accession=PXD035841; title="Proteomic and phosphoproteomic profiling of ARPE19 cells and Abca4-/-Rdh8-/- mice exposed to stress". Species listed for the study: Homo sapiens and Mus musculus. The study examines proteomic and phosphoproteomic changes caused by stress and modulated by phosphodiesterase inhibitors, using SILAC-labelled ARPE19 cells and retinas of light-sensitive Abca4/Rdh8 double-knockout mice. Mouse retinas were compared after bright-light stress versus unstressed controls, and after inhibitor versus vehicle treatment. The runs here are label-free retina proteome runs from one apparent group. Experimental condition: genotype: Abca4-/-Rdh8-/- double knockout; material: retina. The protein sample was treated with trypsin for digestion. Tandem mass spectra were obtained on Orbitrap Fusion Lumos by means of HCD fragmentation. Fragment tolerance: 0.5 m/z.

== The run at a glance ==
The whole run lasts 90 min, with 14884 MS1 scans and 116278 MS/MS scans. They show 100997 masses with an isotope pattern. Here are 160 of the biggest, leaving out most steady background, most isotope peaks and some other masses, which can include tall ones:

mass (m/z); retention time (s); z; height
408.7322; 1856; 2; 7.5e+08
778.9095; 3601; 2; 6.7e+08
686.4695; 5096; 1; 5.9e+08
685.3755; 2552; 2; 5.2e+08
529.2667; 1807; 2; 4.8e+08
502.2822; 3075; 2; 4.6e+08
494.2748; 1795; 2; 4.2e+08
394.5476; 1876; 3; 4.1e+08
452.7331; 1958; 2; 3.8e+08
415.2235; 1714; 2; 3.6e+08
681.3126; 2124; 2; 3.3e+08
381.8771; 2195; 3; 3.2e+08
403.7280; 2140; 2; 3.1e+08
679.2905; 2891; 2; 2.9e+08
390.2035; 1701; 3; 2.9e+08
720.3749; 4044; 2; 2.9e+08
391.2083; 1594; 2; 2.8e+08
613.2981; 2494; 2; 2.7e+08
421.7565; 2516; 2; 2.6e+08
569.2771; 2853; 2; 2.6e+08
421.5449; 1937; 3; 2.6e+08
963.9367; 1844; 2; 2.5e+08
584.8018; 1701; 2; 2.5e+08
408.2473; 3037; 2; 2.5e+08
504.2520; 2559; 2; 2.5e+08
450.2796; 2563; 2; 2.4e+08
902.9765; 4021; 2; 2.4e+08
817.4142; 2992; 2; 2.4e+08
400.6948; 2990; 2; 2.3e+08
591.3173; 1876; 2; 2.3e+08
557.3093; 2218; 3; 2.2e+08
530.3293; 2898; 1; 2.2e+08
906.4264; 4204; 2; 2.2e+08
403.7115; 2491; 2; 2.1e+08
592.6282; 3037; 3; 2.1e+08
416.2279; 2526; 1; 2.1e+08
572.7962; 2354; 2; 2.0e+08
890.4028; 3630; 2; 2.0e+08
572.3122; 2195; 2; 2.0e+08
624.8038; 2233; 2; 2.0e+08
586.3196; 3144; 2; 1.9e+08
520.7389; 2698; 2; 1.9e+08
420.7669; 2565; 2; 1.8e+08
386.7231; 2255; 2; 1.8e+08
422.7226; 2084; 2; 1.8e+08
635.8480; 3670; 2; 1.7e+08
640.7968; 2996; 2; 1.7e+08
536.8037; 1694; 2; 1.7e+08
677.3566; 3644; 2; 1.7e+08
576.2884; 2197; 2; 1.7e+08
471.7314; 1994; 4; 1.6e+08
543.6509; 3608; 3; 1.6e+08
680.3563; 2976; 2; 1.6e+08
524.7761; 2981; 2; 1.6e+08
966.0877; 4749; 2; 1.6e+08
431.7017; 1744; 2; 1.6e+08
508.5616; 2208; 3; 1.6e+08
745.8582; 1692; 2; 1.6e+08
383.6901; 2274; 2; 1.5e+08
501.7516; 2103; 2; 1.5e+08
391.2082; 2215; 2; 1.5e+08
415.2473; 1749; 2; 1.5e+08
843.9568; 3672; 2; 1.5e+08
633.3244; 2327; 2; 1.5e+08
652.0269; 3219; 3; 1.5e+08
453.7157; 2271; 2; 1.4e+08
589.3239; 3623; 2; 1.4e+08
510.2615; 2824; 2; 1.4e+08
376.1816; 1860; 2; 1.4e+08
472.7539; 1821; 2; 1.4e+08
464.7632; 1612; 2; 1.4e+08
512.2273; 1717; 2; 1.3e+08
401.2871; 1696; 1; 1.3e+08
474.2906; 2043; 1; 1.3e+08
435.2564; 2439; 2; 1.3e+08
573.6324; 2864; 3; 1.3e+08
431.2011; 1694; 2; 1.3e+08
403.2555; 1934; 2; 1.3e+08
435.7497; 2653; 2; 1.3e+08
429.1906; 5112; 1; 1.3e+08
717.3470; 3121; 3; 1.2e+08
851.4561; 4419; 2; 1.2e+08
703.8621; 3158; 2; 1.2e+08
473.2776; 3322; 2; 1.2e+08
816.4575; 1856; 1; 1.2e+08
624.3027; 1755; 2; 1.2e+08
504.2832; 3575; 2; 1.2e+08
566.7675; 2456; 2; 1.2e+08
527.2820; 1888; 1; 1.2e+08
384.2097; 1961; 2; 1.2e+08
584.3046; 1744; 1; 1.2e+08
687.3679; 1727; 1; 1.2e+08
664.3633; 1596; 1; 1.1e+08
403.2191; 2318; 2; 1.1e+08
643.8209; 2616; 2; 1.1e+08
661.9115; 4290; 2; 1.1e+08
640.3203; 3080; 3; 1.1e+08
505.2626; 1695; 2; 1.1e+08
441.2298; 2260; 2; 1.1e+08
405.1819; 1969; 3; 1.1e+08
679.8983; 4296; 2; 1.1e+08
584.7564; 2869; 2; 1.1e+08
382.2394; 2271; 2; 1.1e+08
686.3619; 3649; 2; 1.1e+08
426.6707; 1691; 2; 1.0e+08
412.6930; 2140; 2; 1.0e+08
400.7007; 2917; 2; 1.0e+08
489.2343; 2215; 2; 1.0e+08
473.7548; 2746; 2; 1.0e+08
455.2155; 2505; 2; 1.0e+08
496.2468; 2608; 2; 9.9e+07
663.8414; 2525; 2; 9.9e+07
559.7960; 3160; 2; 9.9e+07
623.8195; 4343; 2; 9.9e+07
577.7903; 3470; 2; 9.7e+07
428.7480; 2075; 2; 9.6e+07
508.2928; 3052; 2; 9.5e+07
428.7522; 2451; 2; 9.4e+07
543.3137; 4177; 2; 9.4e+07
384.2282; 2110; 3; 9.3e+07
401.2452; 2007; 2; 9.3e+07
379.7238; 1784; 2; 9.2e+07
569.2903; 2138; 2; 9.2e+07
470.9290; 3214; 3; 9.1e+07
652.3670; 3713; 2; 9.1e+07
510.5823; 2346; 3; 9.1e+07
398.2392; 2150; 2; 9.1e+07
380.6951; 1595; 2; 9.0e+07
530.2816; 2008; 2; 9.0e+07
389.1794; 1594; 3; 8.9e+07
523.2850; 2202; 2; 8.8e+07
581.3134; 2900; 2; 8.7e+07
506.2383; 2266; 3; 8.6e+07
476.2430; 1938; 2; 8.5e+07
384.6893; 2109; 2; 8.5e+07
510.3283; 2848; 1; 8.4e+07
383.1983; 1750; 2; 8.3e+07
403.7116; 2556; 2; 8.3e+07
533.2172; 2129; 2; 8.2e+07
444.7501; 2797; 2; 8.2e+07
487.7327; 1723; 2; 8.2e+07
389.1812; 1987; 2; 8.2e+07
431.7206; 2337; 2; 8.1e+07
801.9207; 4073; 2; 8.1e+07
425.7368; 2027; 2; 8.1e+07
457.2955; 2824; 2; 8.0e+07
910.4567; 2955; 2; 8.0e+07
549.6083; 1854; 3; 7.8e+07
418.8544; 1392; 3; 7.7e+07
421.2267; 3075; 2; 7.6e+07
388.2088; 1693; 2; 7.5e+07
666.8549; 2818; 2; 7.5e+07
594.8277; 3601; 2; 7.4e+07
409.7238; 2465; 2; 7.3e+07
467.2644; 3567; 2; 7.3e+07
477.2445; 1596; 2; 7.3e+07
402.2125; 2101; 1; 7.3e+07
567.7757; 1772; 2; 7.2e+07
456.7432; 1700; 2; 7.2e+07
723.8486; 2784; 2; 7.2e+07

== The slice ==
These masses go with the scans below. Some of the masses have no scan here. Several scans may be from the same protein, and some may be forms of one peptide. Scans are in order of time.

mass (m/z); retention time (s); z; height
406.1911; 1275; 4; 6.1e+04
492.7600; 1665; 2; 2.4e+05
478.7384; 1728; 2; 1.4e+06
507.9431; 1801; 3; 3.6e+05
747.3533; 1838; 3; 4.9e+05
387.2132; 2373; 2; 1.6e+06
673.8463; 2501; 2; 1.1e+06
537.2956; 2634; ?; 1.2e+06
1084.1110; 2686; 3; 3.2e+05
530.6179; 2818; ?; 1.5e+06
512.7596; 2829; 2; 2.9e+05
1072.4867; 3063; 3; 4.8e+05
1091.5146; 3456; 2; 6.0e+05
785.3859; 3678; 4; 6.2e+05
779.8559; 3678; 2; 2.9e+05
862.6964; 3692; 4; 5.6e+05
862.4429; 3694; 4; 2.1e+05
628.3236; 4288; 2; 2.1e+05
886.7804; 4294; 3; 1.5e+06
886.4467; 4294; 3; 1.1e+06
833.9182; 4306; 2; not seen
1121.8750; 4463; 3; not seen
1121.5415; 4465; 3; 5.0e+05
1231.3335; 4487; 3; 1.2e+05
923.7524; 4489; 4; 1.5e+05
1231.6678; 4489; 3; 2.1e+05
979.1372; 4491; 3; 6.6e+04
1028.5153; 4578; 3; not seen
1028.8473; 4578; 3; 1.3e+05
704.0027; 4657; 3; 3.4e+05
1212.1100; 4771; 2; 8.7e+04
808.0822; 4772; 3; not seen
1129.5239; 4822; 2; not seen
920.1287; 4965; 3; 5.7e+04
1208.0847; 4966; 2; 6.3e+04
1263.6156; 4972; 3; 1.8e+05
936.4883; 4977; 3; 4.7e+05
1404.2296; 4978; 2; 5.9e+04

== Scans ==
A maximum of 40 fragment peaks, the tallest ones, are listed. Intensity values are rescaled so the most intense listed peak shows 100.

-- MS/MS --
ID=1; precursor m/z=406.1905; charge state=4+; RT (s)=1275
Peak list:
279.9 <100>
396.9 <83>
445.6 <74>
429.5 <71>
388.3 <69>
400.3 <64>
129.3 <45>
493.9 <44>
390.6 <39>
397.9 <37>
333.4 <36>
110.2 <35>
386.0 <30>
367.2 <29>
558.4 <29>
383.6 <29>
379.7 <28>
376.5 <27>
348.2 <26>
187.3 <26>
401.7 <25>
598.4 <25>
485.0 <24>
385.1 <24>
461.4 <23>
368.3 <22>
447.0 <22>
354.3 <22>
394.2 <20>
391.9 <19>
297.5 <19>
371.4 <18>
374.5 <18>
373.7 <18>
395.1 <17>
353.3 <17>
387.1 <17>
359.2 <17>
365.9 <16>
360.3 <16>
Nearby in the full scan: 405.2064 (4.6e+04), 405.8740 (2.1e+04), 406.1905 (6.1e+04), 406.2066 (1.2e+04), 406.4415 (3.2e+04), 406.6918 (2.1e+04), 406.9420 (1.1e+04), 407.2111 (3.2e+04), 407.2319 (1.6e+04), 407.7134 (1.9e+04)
Shortlist:
1) M[+15.9949]HSHSHPPHPQASR: 0.98
Marked peaks: y3 333.4, y4 461.4, y5 558.4, y5++ 279.9, y7++ 396.9, y8++ 445.6, y8+++ 297.5, y12+++ 447.0, b6++ 367.2, imm H 110.2

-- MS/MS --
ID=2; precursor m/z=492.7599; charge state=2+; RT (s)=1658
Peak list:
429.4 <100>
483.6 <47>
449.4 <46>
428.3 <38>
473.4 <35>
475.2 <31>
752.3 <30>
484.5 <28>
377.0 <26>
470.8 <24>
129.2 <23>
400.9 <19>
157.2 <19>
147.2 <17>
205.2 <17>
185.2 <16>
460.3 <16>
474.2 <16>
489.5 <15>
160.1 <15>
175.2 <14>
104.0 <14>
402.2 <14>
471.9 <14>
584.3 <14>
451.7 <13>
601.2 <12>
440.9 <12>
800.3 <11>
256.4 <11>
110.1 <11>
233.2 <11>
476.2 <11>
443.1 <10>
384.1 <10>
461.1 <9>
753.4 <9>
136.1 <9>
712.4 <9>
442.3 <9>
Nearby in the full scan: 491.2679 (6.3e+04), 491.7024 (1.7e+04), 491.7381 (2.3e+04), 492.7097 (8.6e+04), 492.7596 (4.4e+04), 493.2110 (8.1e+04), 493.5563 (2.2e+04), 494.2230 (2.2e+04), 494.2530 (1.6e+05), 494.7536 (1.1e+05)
Shortlist:
1) SPAQQPGTAK: 0.99
Marked peaks: y1 147.2, y5 473.4, y6 601.2, y8 800.3, y8++ 400.9, y9++ 449.4, b2 185.2, b3 256.4, b4 384.1, y1-H2O 129.2, a2 157.2, p-H2O++ 483.6

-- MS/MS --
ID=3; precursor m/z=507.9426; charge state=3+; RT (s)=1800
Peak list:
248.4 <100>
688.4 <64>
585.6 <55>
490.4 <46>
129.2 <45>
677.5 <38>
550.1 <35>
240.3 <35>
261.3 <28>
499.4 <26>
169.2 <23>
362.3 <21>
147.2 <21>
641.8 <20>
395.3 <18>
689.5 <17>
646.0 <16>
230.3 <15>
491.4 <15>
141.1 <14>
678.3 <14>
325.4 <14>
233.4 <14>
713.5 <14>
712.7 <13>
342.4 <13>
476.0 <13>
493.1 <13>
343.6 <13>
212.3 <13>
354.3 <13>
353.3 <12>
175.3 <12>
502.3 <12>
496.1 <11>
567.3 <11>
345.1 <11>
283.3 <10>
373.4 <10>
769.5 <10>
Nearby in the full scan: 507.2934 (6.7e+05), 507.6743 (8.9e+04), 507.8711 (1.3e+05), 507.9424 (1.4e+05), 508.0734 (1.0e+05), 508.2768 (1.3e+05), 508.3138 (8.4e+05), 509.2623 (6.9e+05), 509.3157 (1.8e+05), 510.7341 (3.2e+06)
Shortlist:
1) PAALAGGPAKPGGTGGSR: 0.90
Marked peaks: y1 175.3, y8 688.4, y11++ 493.1, y13++ 550.1, y14++ 585.6, y15++ 641.8, y16++ 677.5, y17+++ 476.0, b2 169.2, b3 240.3, b4 353.3, a2 141.1, a3 212.3, b9-H2O++ or y8++ 345.1, p-H2O+++ 502.3, y8 13C 689.5

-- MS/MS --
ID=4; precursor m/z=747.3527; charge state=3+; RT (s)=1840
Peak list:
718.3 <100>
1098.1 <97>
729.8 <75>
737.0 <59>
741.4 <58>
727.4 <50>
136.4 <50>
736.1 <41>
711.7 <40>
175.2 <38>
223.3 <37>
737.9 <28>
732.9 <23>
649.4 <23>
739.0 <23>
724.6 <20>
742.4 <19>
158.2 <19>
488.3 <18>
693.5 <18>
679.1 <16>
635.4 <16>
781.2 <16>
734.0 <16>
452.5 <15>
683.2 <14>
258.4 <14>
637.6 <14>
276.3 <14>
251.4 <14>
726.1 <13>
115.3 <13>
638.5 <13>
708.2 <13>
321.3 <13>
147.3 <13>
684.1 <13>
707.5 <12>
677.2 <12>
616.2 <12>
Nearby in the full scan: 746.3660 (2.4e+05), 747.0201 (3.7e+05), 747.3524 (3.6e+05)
Shortlist: no confident match

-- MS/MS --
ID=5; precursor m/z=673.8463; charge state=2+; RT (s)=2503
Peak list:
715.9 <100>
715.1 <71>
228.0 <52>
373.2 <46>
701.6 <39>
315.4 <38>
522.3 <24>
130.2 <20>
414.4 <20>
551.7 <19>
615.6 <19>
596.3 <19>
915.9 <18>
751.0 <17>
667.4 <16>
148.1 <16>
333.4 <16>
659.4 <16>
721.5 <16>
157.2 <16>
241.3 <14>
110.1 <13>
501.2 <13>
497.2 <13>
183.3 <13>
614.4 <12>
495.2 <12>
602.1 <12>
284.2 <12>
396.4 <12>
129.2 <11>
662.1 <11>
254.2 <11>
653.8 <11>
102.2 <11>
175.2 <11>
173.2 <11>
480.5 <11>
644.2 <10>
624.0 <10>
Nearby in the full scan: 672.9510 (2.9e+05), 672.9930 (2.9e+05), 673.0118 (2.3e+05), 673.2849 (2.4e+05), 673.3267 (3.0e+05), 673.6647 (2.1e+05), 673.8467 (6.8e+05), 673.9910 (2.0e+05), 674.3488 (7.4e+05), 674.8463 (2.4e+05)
Shortlist:
1) SSASVSLPSGTPEK: 0.99
Marked peaks: y3 373.2, y7 715.1, y11++ 551.7, b2 175.2, b4 333.4, y1-H2O 129.2, y1-NH3 130.2, b2-H2O 157.2, b3-H2O 228.0, b4-H2O 315.4, b5-H2O 414.4, b6-H2O 501.2, b7-H2O 614.4

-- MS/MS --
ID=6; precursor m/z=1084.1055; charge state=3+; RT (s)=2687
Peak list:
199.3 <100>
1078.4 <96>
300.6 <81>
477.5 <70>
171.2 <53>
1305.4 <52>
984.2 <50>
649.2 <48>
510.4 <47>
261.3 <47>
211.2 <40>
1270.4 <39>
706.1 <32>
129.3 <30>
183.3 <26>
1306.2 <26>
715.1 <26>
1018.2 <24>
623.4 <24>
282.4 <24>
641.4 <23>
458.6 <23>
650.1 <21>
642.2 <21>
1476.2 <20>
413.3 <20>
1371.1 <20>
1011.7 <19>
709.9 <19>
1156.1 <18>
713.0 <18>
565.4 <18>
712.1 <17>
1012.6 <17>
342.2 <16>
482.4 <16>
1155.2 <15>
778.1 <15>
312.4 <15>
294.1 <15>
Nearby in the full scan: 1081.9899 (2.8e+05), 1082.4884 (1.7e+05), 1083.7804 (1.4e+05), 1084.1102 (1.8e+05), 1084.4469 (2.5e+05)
Shortlist:
1) TPTPLMAN[+0.9840]DSTETSEAGEEEEDHEGDSENK: 0.45
Marked peaks: y2 261.3, y4 477.5, y6 649.2, y8++ 458.6, y21++ 1155.2, y23++ 1270.4, y24++ 1305.4, y25++ 1371.1, y27++ 1476.2, b2 199.3, b5 510.4, b6 641.4, y1-H2O 129.3, b3-H2O 282.4, b6-H2O 623.4, b10-H2O 1011.7, a2 171.2, a5 482.4, p-H2O+++ 1078.4, y6 13C 650.1

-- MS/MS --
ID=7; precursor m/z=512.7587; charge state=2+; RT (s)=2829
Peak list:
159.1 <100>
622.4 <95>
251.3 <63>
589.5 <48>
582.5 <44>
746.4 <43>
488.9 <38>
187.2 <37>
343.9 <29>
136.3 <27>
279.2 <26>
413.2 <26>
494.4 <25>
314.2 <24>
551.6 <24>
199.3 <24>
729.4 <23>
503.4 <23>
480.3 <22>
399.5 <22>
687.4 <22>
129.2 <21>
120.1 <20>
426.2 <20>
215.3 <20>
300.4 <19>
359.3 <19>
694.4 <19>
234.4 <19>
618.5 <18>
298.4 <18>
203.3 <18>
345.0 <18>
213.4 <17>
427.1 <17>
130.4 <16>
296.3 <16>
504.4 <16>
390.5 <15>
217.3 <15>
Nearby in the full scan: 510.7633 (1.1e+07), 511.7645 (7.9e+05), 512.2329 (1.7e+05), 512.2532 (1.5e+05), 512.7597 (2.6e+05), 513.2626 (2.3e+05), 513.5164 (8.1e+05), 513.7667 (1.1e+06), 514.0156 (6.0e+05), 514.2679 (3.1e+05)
Shortlist:
1) MFQDIGVSK: 0.90
Marked peaks: y2 234.4, y5 503.4, y6 618.5, y7 746.4, b2 279.2, y1-H2O 129.2, y2-NH3 217.3, y7-NH3 729.4, a2 251.3, imm F 120.1

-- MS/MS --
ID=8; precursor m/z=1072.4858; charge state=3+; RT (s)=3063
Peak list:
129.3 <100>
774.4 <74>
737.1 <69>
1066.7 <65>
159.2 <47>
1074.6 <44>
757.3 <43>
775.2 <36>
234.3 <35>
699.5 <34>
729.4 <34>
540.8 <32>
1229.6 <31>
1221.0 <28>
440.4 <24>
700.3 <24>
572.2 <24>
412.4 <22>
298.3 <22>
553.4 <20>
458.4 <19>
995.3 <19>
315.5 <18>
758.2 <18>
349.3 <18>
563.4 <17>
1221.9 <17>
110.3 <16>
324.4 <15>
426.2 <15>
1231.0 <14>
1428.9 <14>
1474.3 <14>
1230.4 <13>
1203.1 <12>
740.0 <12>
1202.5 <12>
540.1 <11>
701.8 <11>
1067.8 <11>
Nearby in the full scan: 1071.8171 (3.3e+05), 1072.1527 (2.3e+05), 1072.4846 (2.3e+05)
Shortlist: no confident match

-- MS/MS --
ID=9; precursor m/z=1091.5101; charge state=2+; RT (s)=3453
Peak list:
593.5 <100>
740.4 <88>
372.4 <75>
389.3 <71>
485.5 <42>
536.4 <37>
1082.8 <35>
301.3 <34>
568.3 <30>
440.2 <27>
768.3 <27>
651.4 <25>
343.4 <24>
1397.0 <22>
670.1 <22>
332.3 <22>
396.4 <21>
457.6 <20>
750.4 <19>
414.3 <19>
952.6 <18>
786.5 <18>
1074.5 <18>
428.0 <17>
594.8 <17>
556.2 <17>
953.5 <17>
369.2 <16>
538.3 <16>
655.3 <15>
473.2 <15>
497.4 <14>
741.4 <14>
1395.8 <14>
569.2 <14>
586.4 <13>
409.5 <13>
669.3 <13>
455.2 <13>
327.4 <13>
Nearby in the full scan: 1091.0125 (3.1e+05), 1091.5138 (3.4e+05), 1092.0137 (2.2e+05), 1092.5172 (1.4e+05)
Shortlist:
1) IGGDAATTVNNN[+0.9840]TPDFGFGGQK: 0.45
2) IGGDAATTVNN[+0.9840]NTPDFGFGGQK: 0.20
3) IGGDAATTVN[+0.9840]NNTPDFGFGGQK: 0.15
4) IGGDAATTVNNNTPDFGFGGQK with an M+1 precursor: 0.15
Marked peaks, taking the likeliest candidate: y3 332.3, y4 389.3, y5 536.4, y6 593.5, y7 740.4, y9 952.6, b4 343.4, b5 414.3, b6 485.5, b7 586.4, b9 786.5, b5-H2O 396.4, b7-H2O 568.3, p-H2O++ 1082.8, b7-H2O 13C 569.2, y7 13C 741.4

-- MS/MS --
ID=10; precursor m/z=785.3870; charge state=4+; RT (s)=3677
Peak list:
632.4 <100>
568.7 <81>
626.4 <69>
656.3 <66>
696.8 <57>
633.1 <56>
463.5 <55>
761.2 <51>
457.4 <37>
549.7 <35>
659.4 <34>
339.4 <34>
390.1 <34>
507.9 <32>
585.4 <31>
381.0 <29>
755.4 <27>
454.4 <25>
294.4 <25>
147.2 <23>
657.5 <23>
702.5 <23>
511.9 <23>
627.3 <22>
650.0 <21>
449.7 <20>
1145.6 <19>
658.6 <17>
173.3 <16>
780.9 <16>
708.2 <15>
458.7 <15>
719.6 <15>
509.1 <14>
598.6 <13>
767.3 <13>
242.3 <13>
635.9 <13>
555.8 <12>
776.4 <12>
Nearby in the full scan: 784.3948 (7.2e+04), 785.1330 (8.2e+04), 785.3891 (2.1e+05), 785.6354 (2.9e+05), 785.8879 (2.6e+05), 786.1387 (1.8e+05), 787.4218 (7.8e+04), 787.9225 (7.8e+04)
Shortlist:
1) RPASHQTFPLQQESGQTVEC[+57.0215]TVAQYFK with an M+1 precursor: 0.80
Marked peaks: y1 147.2, y2 294.4, y3 457.4, y4 585.4, y5 656.3, y6 755.4, y9 1145.6, b6++ 339.4, b7++ 390.1, b8++ 463.5, b9++ 511.9, b10++ 568.7, b12++ 696.8, b13++ 761.2, b13+++ 507.9, b15+++ 555.8, b16+++ 598.6, b19+++ 708.2, b17+++ or b11++ 632.4, p-H2O++++ 780.9, y5 13C 657.5

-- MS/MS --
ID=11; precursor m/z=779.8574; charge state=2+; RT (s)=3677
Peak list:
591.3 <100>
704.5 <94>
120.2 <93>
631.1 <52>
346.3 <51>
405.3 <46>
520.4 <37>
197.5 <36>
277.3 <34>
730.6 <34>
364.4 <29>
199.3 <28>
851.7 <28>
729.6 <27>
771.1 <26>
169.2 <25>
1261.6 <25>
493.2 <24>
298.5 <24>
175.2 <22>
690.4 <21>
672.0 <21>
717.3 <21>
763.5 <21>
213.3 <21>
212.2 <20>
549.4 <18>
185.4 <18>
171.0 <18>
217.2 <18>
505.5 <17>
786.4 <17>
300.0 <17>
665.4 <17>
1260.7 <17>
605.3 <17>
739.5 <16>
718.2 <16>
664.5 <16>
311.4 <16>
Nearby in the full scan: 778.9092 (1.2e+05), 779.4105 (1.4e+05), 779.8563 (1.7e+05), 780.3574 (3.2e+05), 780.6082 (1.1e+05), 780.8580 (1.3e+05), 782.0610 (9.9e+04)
Shortlist:
1) ESFESQFLADTER: 0.99
Marked peaks: y1 175.2, y3 405.3, y4 520.4, y5 591.3, y6 704.5, y7 851.7, y11++ 672.0, b2 217.2, b3 364.4, b4 493.2, b2-H2O 199.3, b3-H2O 346.3, b6-H2O 690.4, p-H2O++ 771.1, imm F 120.2

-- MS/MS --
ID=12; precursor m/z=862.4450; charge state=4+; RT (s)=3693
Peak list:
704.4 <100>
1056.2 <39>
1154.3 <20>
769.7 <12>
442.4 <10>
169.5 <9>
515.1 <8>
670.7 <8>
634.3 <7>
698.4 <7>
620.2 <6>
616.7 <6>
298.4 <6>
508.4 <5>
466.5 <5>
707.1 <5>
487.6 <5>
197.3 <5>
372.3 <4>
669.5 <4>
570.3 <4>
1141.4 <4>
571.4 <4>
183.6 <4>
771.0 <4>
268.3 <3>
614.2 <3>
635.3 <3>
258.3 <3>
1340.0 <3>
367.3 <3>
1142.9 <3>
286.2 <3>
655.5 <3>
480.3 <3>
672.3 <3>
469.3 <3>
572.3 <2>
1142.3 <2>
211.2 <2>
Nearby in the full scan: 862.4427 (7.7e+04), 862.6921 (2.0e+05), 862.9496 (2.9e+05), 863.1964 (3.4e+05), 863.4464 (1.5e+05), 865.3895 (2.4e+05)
Shortlist:
1) VTGTQFPEAPLPVPC[+57.0215]NPNDVSHGYVTVKPGIR: 0.90
Marked peaks: y4 442.4, y5 570.3, y6 669.5, y13++ 707.1, y19+++ 704.4, y21+++ 769.7, b3 258.3, b6 634.3, b10++ 515.1, b11 1141.4, b5-H2O 469.3, b6 13C 635.3, b11 13C 1142.3

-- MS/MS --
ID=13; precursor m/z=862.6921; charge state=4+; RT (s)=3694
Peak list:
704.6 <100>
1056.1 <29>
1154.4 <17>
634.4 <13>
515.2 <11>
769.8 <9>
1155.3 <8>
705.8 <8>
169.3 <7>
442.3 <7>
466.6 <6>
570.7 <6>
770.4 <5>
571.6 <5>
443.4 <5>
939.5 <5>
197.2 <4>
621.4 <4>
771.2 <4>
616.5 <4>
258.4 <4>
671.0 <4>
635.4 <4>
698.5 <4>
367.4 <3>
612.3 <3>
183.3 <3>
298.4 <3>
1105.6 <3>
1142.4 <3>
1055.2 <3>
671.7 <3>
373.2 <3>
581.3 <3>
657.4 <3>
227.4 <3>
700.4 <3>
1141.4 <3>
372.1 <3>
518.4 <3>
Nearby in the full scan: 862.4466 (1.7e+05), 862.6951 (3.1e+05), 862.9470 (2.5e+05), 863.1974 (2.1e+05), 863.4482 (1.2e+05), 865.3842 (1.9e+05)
Shortlist:
1) VTGTQFPEAPLPVPC[+57.0215]N[+0.9840]PNDVSHGYVTVKPGIR: 0.40
2) VTGTQFPEAPLPVPC[+57.0215]NPN[+0.9840]DVSHGYVTVKPGIR: 0.40
The site of the modification is ambiguous.
Marked peaks, taking the likeliest candidate: y4 442.3, y5 570.7, y12++ 657.4, y19++ 1056.1, y19+++ 704.6, y20++ 1105.6, y21++ 1154.4, y21+++ 769.8, b3 258.4, b6 634.4, b10++ 515.2, b2-H2O 183.3, b6-H2O 616.5, b6 13C 635.4

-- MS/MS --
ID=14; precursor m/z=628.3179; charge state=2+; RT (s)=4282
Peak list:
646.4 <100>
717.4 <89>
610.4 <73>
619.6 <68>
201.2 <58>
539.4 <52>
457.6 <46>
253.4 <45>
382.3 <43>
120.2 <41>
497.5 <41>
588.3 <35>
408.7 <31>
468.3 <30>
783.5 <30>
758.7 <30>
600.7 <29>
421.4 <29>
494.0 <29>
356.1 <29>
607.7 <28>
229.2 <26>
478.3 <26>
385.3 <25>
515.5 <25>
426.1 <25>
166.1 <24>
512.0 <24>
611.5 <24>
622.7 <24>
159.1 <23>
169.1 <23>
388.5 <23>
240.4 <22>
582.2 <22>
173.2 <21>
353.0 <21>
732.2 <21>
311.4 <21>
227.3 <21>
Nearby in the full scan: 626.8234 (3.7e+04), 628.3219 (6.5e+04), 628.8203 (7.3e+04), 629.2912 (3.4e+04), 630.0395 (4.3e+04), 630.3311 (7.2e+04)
Shortlist:
1) DLPAAAAPAGPASF: 0.99
Marked peaks: y1 166.1, y4 421.4, y5 478.3, y7 646.4, y8 717.4, b2 229.2, b5 468.3, b6 539.4, b7 610.4, a2 201.2, p-H2O++ 619.6, imm F 120.2, b7 13C 611.5

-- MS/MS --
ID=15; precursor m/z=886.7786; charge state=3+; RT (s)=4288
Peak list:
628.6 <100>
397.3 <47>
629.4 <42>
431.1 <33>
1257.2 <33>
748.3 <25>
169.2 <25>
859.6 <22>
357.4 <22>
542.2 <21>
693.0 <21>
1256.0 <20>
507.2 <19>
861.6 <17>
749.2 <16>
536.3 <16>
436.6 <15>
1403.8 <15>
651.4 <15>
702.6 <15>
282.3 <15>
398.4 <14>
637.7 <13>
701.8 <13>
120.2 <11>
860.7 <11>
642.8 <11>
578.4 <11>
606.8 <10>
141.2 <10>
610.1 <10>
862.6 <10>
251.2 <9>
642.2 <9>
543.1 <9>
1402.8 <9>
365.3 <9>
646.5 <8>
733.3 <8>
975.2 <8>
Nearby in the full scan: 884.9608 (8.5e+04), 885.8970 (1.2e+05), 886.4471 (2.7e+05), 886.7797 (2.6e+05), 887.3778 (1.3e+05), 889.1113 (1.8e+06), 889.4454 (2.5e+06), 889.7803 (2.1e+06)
Shortlist:
1) DYTRPDLPSGDGQPALDPAIAAAFAK with an M+1 precursor: 0.90
Marked peaks: y3 365.3, y4 436.6, y5 507.2, y6 578.4, y9 859.6, y13++ 628.6, b4 536.3, b6 748.3, b7 861.6, b13 1402.8, b13++ 701.8, b19-H2O++ 975.2, a2 251.2, y13 or b25++ 1256.0, imm F 120.2, b6 13C 749.2, y9 13C 860.7, b7 13C 862.6

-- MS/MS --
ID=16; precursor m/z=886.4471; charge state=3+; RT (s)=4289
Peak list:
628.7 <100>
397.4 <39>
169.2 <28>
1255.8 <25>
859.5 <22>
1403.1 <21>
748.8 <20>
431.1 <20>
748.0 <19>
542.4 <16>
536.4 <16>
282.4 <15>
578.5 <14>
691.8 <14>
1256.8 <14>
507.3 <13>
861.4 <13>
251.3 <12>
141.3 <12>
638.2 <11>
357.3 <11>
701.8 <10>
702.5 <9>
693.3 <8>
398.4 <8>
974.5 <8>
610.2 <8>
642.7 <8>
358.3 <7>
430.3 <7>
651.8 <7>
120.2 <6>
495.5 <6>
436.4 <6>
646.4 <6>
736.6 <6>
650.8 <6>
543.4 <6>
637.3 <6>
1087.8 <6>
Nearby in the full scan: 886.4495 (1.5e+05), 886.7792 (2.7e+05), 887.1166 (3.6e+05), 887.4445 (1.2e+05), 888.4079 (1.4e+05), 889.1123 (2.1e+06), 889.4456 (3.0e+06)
Shortlist:
1) DYTRPDLPSGDGQPALDPAIAAAFAK: 0.90
Marked peaks: y4 436.4, y5 507.3, y6 578.5, y9 859.5, y9++ 430.3, y10 974.5, y11 1087.8, y13 1255.8, y13++ 628.7, b4 536.4, b7 861.4, b12++ 638.2, b13++ 701.8, a2 251.3, imm F 120.2, y13 13C 1256.8

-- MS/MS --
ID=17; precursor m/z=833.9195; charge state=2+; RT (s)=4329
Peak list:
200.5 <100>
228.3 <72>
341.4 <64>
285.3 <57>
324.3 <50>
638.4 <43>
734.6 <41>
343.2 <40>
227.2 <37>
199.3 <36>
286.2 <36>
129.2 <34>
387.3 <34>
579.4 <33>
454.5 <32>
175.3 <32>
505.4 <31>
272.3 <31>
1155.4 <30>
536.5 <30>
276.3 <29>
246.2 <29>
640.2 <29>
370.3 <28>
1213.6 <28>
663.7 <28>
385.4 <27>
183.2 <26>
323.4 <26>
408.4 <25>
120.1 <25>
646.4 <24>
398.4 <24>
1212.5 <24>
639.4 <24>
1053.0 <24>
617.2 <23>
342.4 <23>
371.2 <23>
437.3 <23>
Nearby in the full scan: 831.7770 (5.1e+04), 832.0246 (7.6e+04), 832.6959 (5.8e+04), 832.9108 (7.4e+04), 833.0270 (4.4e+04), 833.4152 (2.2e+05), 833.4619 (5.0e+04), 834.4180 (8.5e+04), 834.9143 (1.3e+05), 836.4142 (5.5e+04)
Shortlist:
1) QVLLC[+57.0215]FQQLMEEK with an M+1 precursor: 0.75
2) QVLLC[+57.0215]FQ[+0.9840]QLMEEK: 0.05
3) QVLLC[+57.0215]FQQ[+0.9840]LMEEK: 0.05
Marked peaks, taking the likeliest candidate: y2 276.3, y4 536.5, y9 1212.5, y10++ 663.7, b2 228.3, b3 341.4, b4 454.5, y1-H2O 129.2, b3-H2O 323.4, b3-NH3 324.3, b4-NH3 437.3, imm F 120.1

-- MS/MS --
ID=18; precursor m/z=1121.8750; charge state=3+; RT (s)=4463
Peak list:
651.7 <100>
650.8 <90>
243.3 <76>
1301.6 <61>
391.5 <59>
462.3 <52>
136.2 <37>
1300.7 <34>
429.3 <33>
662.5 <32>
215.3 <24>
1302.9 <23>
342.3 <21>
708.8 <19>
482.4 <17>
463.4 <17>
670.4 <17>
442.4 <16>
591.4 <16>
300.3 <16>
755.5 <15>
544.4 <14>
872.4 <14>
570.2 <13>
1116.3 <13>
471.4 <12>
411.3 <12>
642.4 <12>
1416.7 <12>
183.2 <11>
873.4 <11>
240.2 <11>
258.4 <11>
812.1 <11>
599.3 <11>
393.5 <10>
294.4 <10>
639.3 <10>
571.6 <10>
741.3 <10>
Shortlist:
1) IEVEQALAHPYLEQYYDPSDEPIAEAPFK with an M+1 precursor: 0.75
2) IEVEQALAHPYLEQ[+0.9840]YYDPSDEPIAEAPFK: 0.10
The extra dalton could be deamidation or an isotope peak.
Marked peaks, taking the likeliest candidate: y2 294.4, y3 391.5, y4 462.3, y5 591.4, y6 662.5, y12 1300.7, y12++ 650.8, b2 243.3, b3 342.3, b4 471.4, b5 599.3, b5++ 300.3, b6 670.4, a2 215.3, a7 755.5, imm Y 136.2, y4 13C 463.4

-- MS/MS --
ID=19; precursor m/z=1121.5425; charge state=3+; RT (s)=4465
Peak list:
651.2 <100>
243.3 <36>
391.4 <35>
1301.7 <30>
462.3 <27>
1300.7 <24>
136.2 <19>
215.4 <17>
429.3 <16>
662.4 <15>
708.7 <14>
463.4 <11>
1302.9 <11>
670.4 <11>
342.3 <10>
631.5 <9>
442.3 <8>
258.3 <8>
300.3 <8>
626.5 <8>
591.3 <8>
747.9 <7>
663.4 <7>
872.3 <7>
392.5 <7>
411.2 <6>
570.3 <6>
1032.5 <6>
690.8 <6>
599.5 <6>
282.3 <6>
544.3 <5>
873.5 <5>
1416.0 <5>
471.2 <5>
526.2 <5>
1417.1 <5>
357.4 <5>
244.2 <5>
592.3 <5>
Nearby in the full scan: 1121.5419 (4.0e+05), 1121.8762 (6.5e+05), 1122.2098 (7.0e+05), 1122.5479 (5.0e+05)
Shortlist:
1) IEVEQALAHPYLEQYYDPSDEPIAEAPFK: 0.90
Marked peaks: y3 391.4, y4 462.3, y5 591.3, y6 662.4, y12 1300.7, y12++ 651.2, y13++ 708.7, b2 243.3, b3 342.3, b4 471.2, b5 599.5, b5++ 300.3, b6 670.4, b11++ 626.5, imm Y 136.2, y3 13C 392.5, y4 13C 463.4, y6 13C 663.4

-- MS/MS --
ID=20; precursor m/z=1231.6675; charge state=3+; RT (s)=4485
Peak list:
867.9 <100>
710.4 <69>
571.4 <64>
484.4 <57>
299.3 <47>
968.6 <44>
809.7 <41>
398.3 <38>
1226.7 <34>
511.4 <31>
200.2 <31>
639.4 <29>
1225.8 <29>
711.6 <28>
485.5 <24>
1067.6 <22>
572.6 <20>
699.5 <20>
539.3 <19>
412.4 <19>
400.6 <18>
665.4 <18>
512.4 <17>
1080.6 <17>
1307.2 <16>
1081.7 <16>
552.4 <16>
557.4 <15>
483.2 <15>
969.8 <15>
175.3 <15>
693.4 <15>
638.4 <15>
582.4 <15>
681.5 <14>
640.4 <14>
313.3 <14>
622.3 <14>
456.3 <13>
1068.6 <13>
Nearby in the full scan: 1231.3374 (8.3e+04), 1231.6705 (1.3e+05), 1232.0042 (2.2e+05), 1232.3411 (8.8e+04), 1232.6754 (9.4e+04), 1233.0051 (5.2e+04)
Shortlist:
1) AQVVLQAVTAVQTANTPLSGTTVSESAVTPAQSPVLR with an M+1 precursor: 0.50
2) AQVVLQAVTAVQTAN[+0.9840]TPLSGTTVSESAVTPAQSPVLR: 0.20
3) AQVVLQAVTAVQ[+0.9840]TANTPLSGTTVSESAVTPAQSPVLR: 0.10
Marked peaks, taking the likeliest candidate: y1 175.3, y4 484.4, y5 571.4, y6 699.5, y9 968.6, y10 1067.6, y12 1225.8, b2 200.2, b3 299.3, b4 398.3, b5 511.4, b6 639.4, b7 710.4, b8 809.7, b11 1080.6, y6-H2O 681.5, b7-NH3 693.4, y4 13C 485.5, y5 13C 572.6, b6 13C 640.4, b7 13C 711.6, y9 13C 969.8, y10 13C 1068.6

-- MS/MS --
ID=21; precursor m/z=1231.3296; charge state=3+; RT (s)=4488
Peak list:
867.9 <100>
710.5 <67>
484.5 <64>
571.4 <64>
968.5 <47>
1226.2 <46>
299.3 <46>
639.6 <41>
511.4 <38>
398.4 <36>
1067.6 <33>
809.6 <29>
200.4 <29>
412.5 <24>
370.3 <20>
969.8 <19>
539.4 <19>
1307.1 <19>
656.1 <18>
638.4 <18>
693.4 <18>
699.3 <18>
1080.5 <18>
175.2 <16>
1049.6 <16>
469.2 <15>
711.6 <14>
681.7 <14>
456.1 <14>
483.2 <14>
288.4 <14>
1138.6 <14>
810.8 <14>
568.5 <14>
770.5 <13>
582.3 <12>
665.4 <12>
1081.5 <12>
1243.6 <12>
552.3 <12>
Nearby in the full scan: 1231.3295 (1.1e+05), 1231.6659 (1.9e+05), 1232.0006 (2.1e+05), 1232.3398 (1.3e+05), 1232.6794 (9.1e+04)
Shortlist:
1) AQVVLQAVTAVQTANTPLSGTTVSESAVTPAQSPVLR: 0.99
Marked peaks: y1 175.2, y2 288.4, y4 484.5, y5 571.4, y6 699.3, y7 770.5, y8 867.9, y9 968.5, y10 1067.6, y11 1138.6, y26++ 1307.1, b2 200.4, b3 299.3, b4 398.4, b5 511.4, b6 639.6, b7 710.5, b8 809.6, b9++ 456.1, b11 1080.5, b7-NH3 693.4, y3-NH3 or a4 370.3, b7 13C 711.6, b11 13C 1081.5

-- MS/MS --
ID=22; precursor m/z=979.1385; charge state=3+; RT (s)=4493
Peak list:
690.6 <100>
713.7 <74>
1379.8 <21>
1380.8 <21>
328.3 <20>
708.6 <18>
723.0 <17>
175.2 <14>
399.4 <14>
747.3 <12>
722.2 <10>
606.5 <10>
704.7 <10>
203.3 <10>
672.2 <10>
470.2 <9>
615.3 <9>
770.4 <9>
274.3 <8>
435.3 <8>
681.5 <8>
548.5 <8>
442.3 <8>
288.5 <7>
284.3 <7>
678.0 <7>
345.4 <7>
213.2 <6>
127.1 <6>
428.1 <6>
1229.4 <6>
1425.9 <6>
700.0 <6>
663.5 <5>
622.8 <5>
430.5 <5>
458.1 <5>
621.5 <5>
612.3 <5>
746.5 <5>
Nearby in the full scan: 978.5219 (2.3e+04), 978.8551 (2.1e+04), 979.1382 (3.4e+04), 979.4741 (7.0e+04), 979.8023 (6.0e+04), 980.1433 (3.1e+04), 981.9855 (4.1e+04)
Shortlist:
1) AMAALTDHPYASLTLPDDAASDC[+57.0215]LFLR: 0.99
Marked peaks: y2 288.5, y3 435.3, y4 548.5, y5 708.6, y12 1379.8, y13++ 747.3, b2 203.3, b3 274.3, b4 345.4, b12++ 615.3, b13++ 672.2, b14++ 722.2, b4-NH3 328.3, b12-H2O++ 606.5, b14-H2O 1425.9, b14-H2O++ 713.7, b15-H2O++ 770.4, a5 430.5, y1 or a2 175.2, y12++ or y5-H2O 690.6, y12 13C 1380.8

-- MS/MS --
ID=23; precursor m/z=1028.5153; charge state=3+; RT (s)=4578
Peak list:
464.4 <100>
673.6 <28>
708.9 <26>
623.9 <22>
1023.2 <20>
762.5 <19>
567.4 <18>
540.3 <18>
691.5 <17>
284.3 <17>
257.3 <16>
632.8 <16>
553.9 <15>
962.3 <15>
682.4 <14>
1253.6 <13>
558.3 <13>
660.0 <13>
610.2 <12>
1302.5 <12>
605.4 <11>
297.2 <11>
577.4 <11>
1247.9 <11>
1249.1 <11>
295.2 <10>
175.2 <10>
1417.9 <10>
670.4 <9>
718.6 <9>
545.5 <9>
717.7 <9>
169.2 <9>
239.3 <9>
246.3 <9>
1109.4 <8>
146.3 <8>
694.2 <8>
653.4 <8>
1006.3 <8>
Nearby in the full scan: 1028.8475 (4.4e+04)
Shortlist:
1) QQGAGDLC[+57.0215]PSHLVAPADLGSSLFANIPGYK: 0.90
Marked peaks: y4 464.4, y5 577.4, y6 691.5, y7 762.5, y12 1253.6, b2 257.3, b7 670.4, b12++ 632.8, b13++ 682.4, b2-H2O 239.3, b3-NH3 297.2, b6-NH3 540.3, b7-NH3 653.4

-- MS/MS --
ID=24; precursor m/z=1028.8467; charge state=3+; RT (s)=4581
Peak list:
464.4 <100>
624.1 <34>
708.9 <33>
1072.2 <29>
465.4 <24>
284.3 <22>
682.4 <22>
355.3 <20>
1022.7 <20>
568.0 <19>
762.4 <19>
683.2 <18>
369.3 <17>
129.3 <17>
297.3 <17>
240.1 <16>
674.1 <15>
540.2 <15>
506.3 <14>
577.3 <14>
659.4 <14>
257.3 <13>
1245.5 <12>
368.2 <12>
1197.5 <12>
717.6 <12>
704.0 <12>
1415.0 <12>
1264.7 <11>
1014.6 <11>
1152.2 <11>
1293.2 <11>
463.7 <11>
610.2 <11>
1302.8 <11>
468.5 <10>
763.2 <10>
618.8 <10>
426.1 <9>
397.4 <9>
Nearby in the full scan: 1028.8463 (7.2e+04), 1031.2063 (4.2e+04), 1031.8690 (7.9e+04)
Shortlist:
1) QQGAGDLC[+57.0215]PSHLVAPADLGSSLFANIPGYK with an M+1 precursor: 0.75
2) QQGAGDLC[+57.0215]PSHLVAPADLGSSLFAN[+0.9840]IPGYK: 0.05
The extra dalton could be deamidation or an isotope peak.
Marked peaks, taking the likeliest candidate: y4 464.4, y5 577.3, y7 762.4, y9 1022.7, b2 257.3, b10 1014.6, b12 1264.7, b13++ 682.4, b24++ 1197.5, b2-NH3 240.1, b3-NH3 297.3, b4-NH3 368.2, b6-NH3 540.2, b12-H2O++ 624.1, b14-H2O++ 708.9, b2++ or y1-H2O 129.3, b25-H2O++ or b25-NH3++ 1245.5, y4 13C 465.4

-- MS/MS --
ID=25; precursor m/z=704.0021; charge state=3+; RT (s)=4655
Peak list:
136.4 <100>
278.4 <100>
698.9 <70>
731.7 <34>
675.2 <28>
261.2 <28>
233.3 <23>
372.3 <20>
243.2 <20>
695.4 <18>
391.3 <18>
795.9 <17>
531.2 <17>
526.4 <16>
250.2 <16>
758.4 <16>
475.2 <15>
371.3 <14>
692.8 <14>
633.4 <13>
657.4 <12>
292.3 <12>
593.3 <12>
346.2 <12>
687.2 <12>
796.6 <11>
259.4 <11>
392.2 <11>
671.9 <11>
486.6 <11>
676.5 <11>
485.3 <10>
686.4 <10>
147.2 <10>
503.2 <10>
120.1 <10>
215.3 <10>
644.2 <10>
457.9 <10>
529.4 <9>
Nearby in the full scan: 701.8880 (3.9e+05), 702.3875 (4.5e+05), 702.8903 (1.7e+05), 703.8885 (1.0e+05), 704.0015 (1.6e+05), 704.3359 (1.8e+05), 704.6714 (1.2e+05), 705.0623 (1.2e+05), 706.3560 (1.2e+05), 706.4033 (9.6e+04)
Shortlist:
1) YNLEELYQAVENLC[+57.0215]SHK: 0.99
Marked peaks: y1 147.2, y3 371.3, y4 531.2, y6 758.4, y9++ 529.4, y10++ 593.3, y11++ 675.2, y12++ 731.7, y13++ 795.9, b2 278.4, b3 391.3, b2-NH3 261.2, a2 250.2, imm Y 136.4

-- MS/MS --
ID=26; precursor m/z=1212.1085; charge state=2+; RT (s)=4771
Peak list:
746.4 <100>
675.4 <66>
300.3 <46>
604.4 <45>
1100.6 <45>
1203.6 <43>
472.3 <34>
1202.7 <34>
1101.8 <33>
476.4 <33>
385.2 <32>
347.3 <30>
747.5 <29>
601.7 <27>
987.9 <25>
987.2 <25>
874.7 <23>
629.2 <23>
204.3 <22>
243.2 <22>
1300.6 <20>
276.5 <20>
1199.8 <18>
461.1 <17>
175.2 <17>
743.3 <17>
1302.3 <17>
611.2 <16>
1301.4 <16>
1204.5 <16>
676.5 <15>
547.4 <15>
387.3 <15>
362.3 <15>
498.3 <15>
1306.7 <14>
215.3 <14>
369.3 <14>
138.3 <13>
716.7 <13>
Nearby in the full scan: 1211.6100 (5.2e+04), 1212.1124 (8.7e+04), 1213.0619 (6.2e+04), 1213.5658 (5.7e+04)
Shortlist:
1) LEGLSENTDYTVLLQAAQEATR with an M+1 precursor: 0.85
Marked peaks: y1 175.2, y2 276.5, y3 347.3, y4 476.4, y5 604.4, y6 675.4, y7 746.4, y8 874.7, y9 987.9, y10 1100.6, y11 1199.8, y12 1300.6, b2 243.2, b3 300.3, b6 629.2, b7 743.3, a2 215.3, a5 472.3, p-H2O++ 1202.7, p-NH3++ 1203.6, y6 13C 676.5, y7 13C 747.5, y10 13C 1101.8

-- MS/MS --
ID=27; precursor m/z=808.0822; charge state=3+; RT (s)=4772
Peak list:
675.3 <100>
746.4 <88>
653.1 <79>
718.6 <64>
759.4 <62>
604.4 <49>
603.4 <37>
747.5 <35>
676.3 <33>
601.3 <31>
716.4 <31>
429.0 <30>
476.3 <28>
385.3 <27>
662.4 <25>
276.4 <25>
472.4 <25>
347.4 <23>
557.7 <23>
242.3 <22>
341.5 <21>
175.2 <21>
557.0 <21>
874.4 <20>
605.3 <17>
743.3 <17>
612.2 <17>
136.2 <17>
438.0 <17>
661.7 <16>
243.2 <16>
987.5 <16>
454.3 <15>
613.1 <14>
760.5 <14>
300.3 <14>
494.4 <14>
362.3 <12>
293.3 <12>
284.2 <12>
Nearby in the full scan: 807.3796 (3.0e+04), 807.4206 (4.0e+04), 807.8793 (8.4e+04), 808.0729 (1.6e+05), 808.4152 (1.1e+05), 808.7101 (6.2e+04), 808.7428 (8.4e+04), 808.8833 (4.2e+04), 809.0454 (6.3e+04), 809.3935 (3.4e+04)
Shortlist:
1) LEGLSENTDYTVLLQAAQEATR: 0.90
Marked peaks: y1 175.2, y2 276.4, y3 347.4, y4 476.3, y5 604.4, y6 675.3, y7 746.4, y8 874.4, y8++ 438.0, y9 987.5, y9++ 494.4, b3 300.3, b7 743.3, b11++ 612.2, b12++ 661.7, b13++ 718.6, b11-H2O++ 603.4, b12-H2O++ 653.1, a4 385.3, a5 472.4, imm Y 136.2, y5 13C 605.3, y6 13C 676.3, y7 13C 747.5

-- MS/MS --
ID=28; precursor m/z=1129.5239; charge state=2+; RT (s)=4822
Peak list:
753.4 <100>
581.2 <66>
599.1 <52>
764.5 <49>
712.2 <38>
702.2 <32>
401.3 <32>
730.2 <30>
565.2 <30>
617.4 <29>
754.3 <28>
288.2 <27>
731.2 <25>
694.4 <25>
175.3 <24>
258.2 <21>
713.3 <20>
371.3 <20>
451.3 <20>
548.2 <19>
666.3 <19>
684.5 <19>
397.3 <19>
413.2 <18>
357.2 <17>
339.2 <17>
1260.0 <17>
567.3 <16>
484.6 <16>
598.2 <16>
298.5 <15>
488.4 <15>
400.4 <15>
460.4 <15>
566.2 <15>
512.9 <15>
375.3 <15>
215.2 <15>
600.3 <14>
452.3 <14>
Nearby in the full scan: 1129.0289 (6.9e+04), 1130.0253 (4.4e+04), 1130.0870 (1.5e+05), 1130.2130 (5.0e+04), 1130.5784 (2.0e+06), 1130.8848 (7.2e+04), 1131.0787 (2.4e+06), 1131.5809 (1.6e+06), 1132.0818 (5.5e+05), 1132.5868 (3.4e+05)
Shortlist:
1) ELGDDSLPSSQFLDGMNYLR with an M+1 precursor: 0.70
2) ELGDDSLPSSQ[+0.9840]FLDGMNYLR: 0.10
Marked peaks, taking the likeliest candidate: y1 175.3, y2 288.2, y3 451.3, y4 565.2, y6 753.4, y13++ 764.5, b6 617.4, b7 730.2, b4-H2O 397.3, b6-H2O 599.1, b7-H2O 712.2, a2 215.2, a7 702.2, y4 13C 566.2, b6-H2O 13C 600.3, b7-H2O 13C 713.3, y6 13C 754.3

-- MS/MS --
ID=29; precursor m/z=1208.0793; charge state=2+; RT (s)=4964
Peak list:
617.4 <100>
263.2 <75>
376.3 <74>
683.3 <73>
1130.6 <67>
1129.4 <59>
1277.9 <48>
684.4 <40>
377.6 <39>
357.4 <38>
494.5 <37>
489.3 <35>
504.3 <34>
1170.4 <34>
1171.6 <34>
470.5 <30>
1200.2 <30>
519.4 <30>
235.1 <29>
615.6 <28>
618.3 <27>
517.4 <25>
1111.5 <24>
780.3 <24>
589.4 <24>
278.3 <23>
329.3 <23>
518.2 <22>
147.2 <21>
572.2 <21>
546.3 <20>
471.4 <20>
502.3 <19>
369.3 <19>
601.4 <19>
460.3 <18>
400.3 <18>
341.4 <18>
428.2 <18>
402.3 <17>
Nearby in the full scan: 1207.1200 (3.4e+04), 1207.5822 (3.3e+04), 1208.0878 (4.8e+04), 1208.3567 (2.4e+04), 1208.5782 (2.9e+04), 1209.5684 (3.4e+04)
Shortlist:
1) DFLLGAYQTEFPEGPTEQLMK with an M+1 precursor: 0.50
2) DFLLGAYQ[+0.9840]TEFPEGPTEQLMK: 0.25
Marked peaks, taking the likeliest candidate: y1 147.2, y2 278.3, y4 519.4, y10 1129.4, b2 263.2, b3 376.3, b4 489.3, b5 546.3, b6 617.4, b7 780.3, y4-NH3 502.3, y10-H2O 1111.5, a2 235.1, a6 589.4, b6 13C 618.3

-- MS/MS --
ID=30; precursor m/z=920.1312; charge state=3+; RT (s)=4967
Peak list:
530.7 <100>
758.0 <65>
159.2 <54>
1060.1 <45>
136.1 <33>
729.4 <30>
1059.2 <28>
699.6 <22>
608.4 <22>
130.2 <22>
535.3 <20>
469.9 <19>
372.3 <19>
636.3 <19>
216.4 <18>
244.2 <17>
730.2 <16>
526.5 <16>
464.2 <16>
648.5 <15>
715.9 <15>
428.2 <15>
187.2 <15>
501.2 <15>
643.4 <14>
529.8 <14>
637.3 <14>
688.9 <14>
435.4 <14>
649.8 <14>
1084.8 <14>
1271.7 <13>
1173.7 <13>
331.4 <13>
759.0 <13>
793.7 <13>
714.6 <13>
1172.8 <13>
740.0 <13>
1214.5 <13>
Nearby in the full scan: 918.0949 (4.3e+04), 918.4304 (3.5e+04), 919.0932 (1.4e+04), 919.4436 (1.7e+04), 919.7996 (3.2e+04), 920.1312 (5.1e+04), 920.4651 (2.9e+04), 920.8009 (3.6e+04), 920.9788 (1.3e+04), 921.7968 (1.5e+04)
Shortlist:
1) APSAGTDGPLALYGWGALPAEN[+0.9840]ISLC[+57.0215]R: 0.35
2) APSAGTDGPLALYGWGALPAENISLC[+57.0215]R with an M+1 precursor: 0.20
The extra dalton could be deamidation or an isotope peak.
Marked peaks, taking the likeliest candidate: y4 535.3, y5 648.5, y9 1060.1, y9++ 530.7, y10 1173.7, b11++ 469.9, b12++ 526.5, b13 1214.5, b14 1271.7, b14++ 636.3, b15++ 729.4, b16++ 758.0, b17++ 793.7, imm Y 136.1, imm W 159.2

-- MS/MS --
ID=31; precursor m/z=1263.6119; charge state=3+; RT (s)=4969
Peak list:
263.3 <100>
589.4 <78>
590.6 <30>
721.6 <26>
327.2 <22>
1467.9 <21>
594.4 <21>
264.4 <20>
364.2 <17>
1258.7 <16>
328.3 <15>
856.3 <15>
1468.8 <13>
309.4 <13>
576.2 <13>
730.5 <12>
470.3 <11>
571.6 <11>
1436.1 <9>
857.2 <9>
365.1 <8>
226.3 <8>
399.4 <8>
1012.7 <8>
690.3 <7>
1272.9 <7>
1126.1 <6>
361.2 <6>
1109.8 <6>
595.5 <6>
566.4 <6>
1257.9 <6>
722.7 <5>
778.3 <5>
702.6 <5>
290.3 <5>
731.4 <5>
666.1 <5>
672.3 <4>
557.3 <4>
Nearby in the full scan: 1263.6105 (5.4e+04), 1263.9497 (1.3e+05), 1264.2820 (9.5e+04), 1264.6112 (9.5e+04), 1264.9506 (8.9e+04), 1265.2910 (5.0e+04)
Shortlist:
1) AM[+15.9949]AALTDHPYASLTLPDDAASDC[+57.0215]LFLRPGLPGATPF: 0.90
Marked peaks: y2 263.3, y3 364.2, y6 589.4, y7 702.6, y9 856.3, y10 1012.7, b3 290.3, b4 361.2, b7 690.3, b14++ 730.5, b6-H2O 557.3, b7-H2O 672.3, b14-H2O++ 721.6, p-H2O+++ 1257.9, y9 13C 857.2

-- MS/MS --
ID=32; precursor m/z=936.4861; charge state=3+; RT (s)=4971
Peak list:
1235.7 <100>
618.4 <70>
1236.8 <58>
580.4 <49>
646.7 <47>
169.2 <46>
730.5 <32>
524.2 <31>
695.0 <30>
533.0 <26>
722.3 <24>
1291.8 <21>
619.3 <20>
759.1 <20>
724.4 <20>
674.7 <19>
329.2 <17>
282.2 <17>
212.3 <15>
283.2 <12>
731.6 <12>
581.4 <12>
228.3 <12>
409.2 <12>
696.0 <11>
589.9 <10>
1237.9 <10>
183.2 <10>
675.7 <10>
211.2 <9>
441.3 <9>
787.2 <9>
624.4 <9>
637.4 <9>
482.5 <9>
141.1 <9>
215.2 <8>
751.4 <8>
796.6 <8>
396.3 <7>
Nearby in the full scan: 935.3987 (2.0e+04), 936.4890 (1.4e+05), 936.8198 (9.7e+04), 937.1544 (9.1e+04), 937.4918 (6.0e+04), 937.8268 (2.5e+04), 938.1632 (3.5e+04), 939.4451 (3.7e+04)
Shortlist:
1) LPIPDSQVLTINPALPVEDAAEDYAR: 0.90
Marked peaks: y3 409.2, y4 524.2, y6 724.4, y11 1235.7, y11++ 618.4, y14++ 759.1, b2 211.2, b7 751.4, b9++ 482.5, b10++ 533.0, b12 1291.8, b12++ 646.7, b13++ 695.0, b14++ 730.5, b15++ 787.2, y2-H2O 228.3, a2 183.2, y11 13C 1236.8

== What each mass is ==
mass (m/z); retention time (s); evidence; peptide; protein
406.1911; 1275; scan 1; M[+15.9949]HSHSHPPHPQASR; Ppp3cc
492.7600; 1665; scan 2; SPAQQPGTAK; Pclo
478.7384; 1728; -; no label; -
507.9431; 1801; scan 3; PAALAGGPAKPGGTGGSR; Cul4a
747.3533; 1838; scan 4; no label; -
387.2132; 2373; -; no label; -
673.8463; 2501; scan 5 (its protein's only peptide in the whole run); SSASVSLPSGTPEK; Uncharacterized protein (Q99PL9) (rests on one peptide)
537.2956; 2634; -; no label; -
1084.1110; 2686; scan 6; TPTPLMAN[+0.9840]DSTETSEAGEEEEDHEGDSENK (only a guess); Vat1l, if the peptide is right
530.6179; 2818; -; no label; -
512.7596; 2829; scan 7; MFQDIGVSK; Cul1
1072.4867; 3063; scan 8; no label; -
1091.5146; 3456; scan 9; IGGDAATTVNNN[+0.9840]TPDFGFGGQK (modification uncertain); Khsrp
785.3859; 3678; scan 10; RPASHQTFPLQQESGQTVEC[+57.0215]TVAQYFK with an M+1 precursor (uncertain); Ago2, if the peptide is right
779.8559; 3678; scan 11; ESFESQFLADTER; Cul1
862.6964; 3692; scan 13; VTGTQFPEAPLPVPC[+57.0215]N[+0.9840]PNDVSHGYVTVKPGIR (only a guess); Ephx2, if the peptide is right
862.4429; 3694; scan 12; VTGTQFPEAPLPVPC[+57.0215]NPNDVSHGYVTVKPGIR; Ephx2
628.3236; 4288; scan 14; DLPAAAAPAGPASF; Pgls
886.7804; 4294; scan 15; DYTRPDLPSGDGQPALDPAIAAAFAK with an M+1 precursor; Ptbp2
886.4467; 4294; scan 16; DYTRPDLPSGDGQPALDPAIAAAFAK; Ptbp2
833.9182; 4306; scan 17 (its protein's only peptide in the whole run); QVLLC[+57.0215]FQQLMEEK with an M+1 precursor (modification uncertain); Dtymk (rests on one peptide)
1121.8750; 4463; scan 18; IEVEQALAHPYLEQYYDPSDEPIAEAPFK with an M+1 precursor (uncertain); Mapk1
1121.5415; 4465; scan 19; IEVEQALAHPYLEQYYDPSDEPIAEAPFK; Mapk1
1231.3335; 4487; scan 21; AQVVLQAVTAVQTANTPLSGTTVSESAVTPAQSPVLR; Ptbp2
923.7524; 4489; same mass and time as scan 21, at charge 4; AQVVLQAVTAVQTANTPLSGTTVSESAVTPAQSPVLR; Ptbp2
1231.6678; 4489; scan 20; AQVVLQAVTAVQTANTPLSGTTVSESAVTPAQSPVLR with an M+1 precursor (only a guess); Ptbp2, if the peptide is right
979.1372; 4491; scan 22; AMAALTDHPYASLTLPDDAASDC[+57.0215]LFLR; Ddah2
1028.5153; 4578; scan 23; QQGAGDLC[+57.0215]PSHLVAPADLGSSLFANIPGYK; Atg7
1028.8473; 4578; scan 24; QQGAGDLC[+57.0215]PSHLVAPADLGSSLFANIPGYK with an M+1 precursor (uncertain); Atg7, if the peptide is right
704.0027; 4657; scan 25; YNLEELYQAVENLC[+57.0215]SHK; Cul4a (or a close relative)
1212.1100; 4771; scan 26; LEGLSENTDYTVLLQAAQEATR with an M+1 precursor; Tnr
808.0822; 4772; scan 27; LEGLSENTDYTVLLQAAQEATR; Tnr
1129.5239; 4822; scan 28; ELGDDSLPSSQFLDGMNYLR with an M+1 precursor (uncertain); Ank2, if the peptide is right
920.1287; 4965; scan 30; APSAGTDGPLALYGWGALPAEN[+0.9840]ISLC[+57.0215]R (only a guess); Bsn, if the peptide is right
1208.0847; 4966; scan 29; DFLLGAYQTEFPEGPTEQLMK with an M+1 precursor (uncertain); Ephx2, if the peptide is right
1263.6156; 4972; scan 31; AM[+15.9949]AALTDHPYASLTLPDDAASDC[+57.0215]LFLRPGLPGATPF; Ddah2
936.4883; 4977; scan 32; LPIPDSQVLTINPALPVEDAAEDYAR; Pgls
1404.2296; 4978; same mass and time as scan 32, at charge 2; LPIPDSQVLTINPALPVEDAAEDYAR; Pgls

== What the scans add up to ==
- Scans 3 and 25: 2 peptides of Cullin-4A (Cul4a, Q3TCH7). These scans cover residues 24-41 and 81-97 of its 759 residues. 1 of the peptides could also come from a close relative.
- Scans 7 and 11: 2 peptides of Cullin-1 (Cul1, Q9WTX6). These scans cover residues 230-242 and 507-515 of its 776 residues.
- Scans 14 and 32: 2 peptides of 6-phosphogluconolactonase (Pgls, Q9CQ60). These scans cover residues 57-70 and 103-128 of its 257 residues.
- Scans 15, 16 and 21: 2 peptides of Polypyrimidine tract-binding protein 2 (Ptbp2, Q91Z31). These scans cover residues 146-182 and 271-296 of its 531 residues. Scan 20 may belong here too.
- Scans 22 and 31: 2 peptides of Putative hydrolase DDAH2 (Ddah2, Q99LD8). These scans cover residues 198-233 of its 285 residues.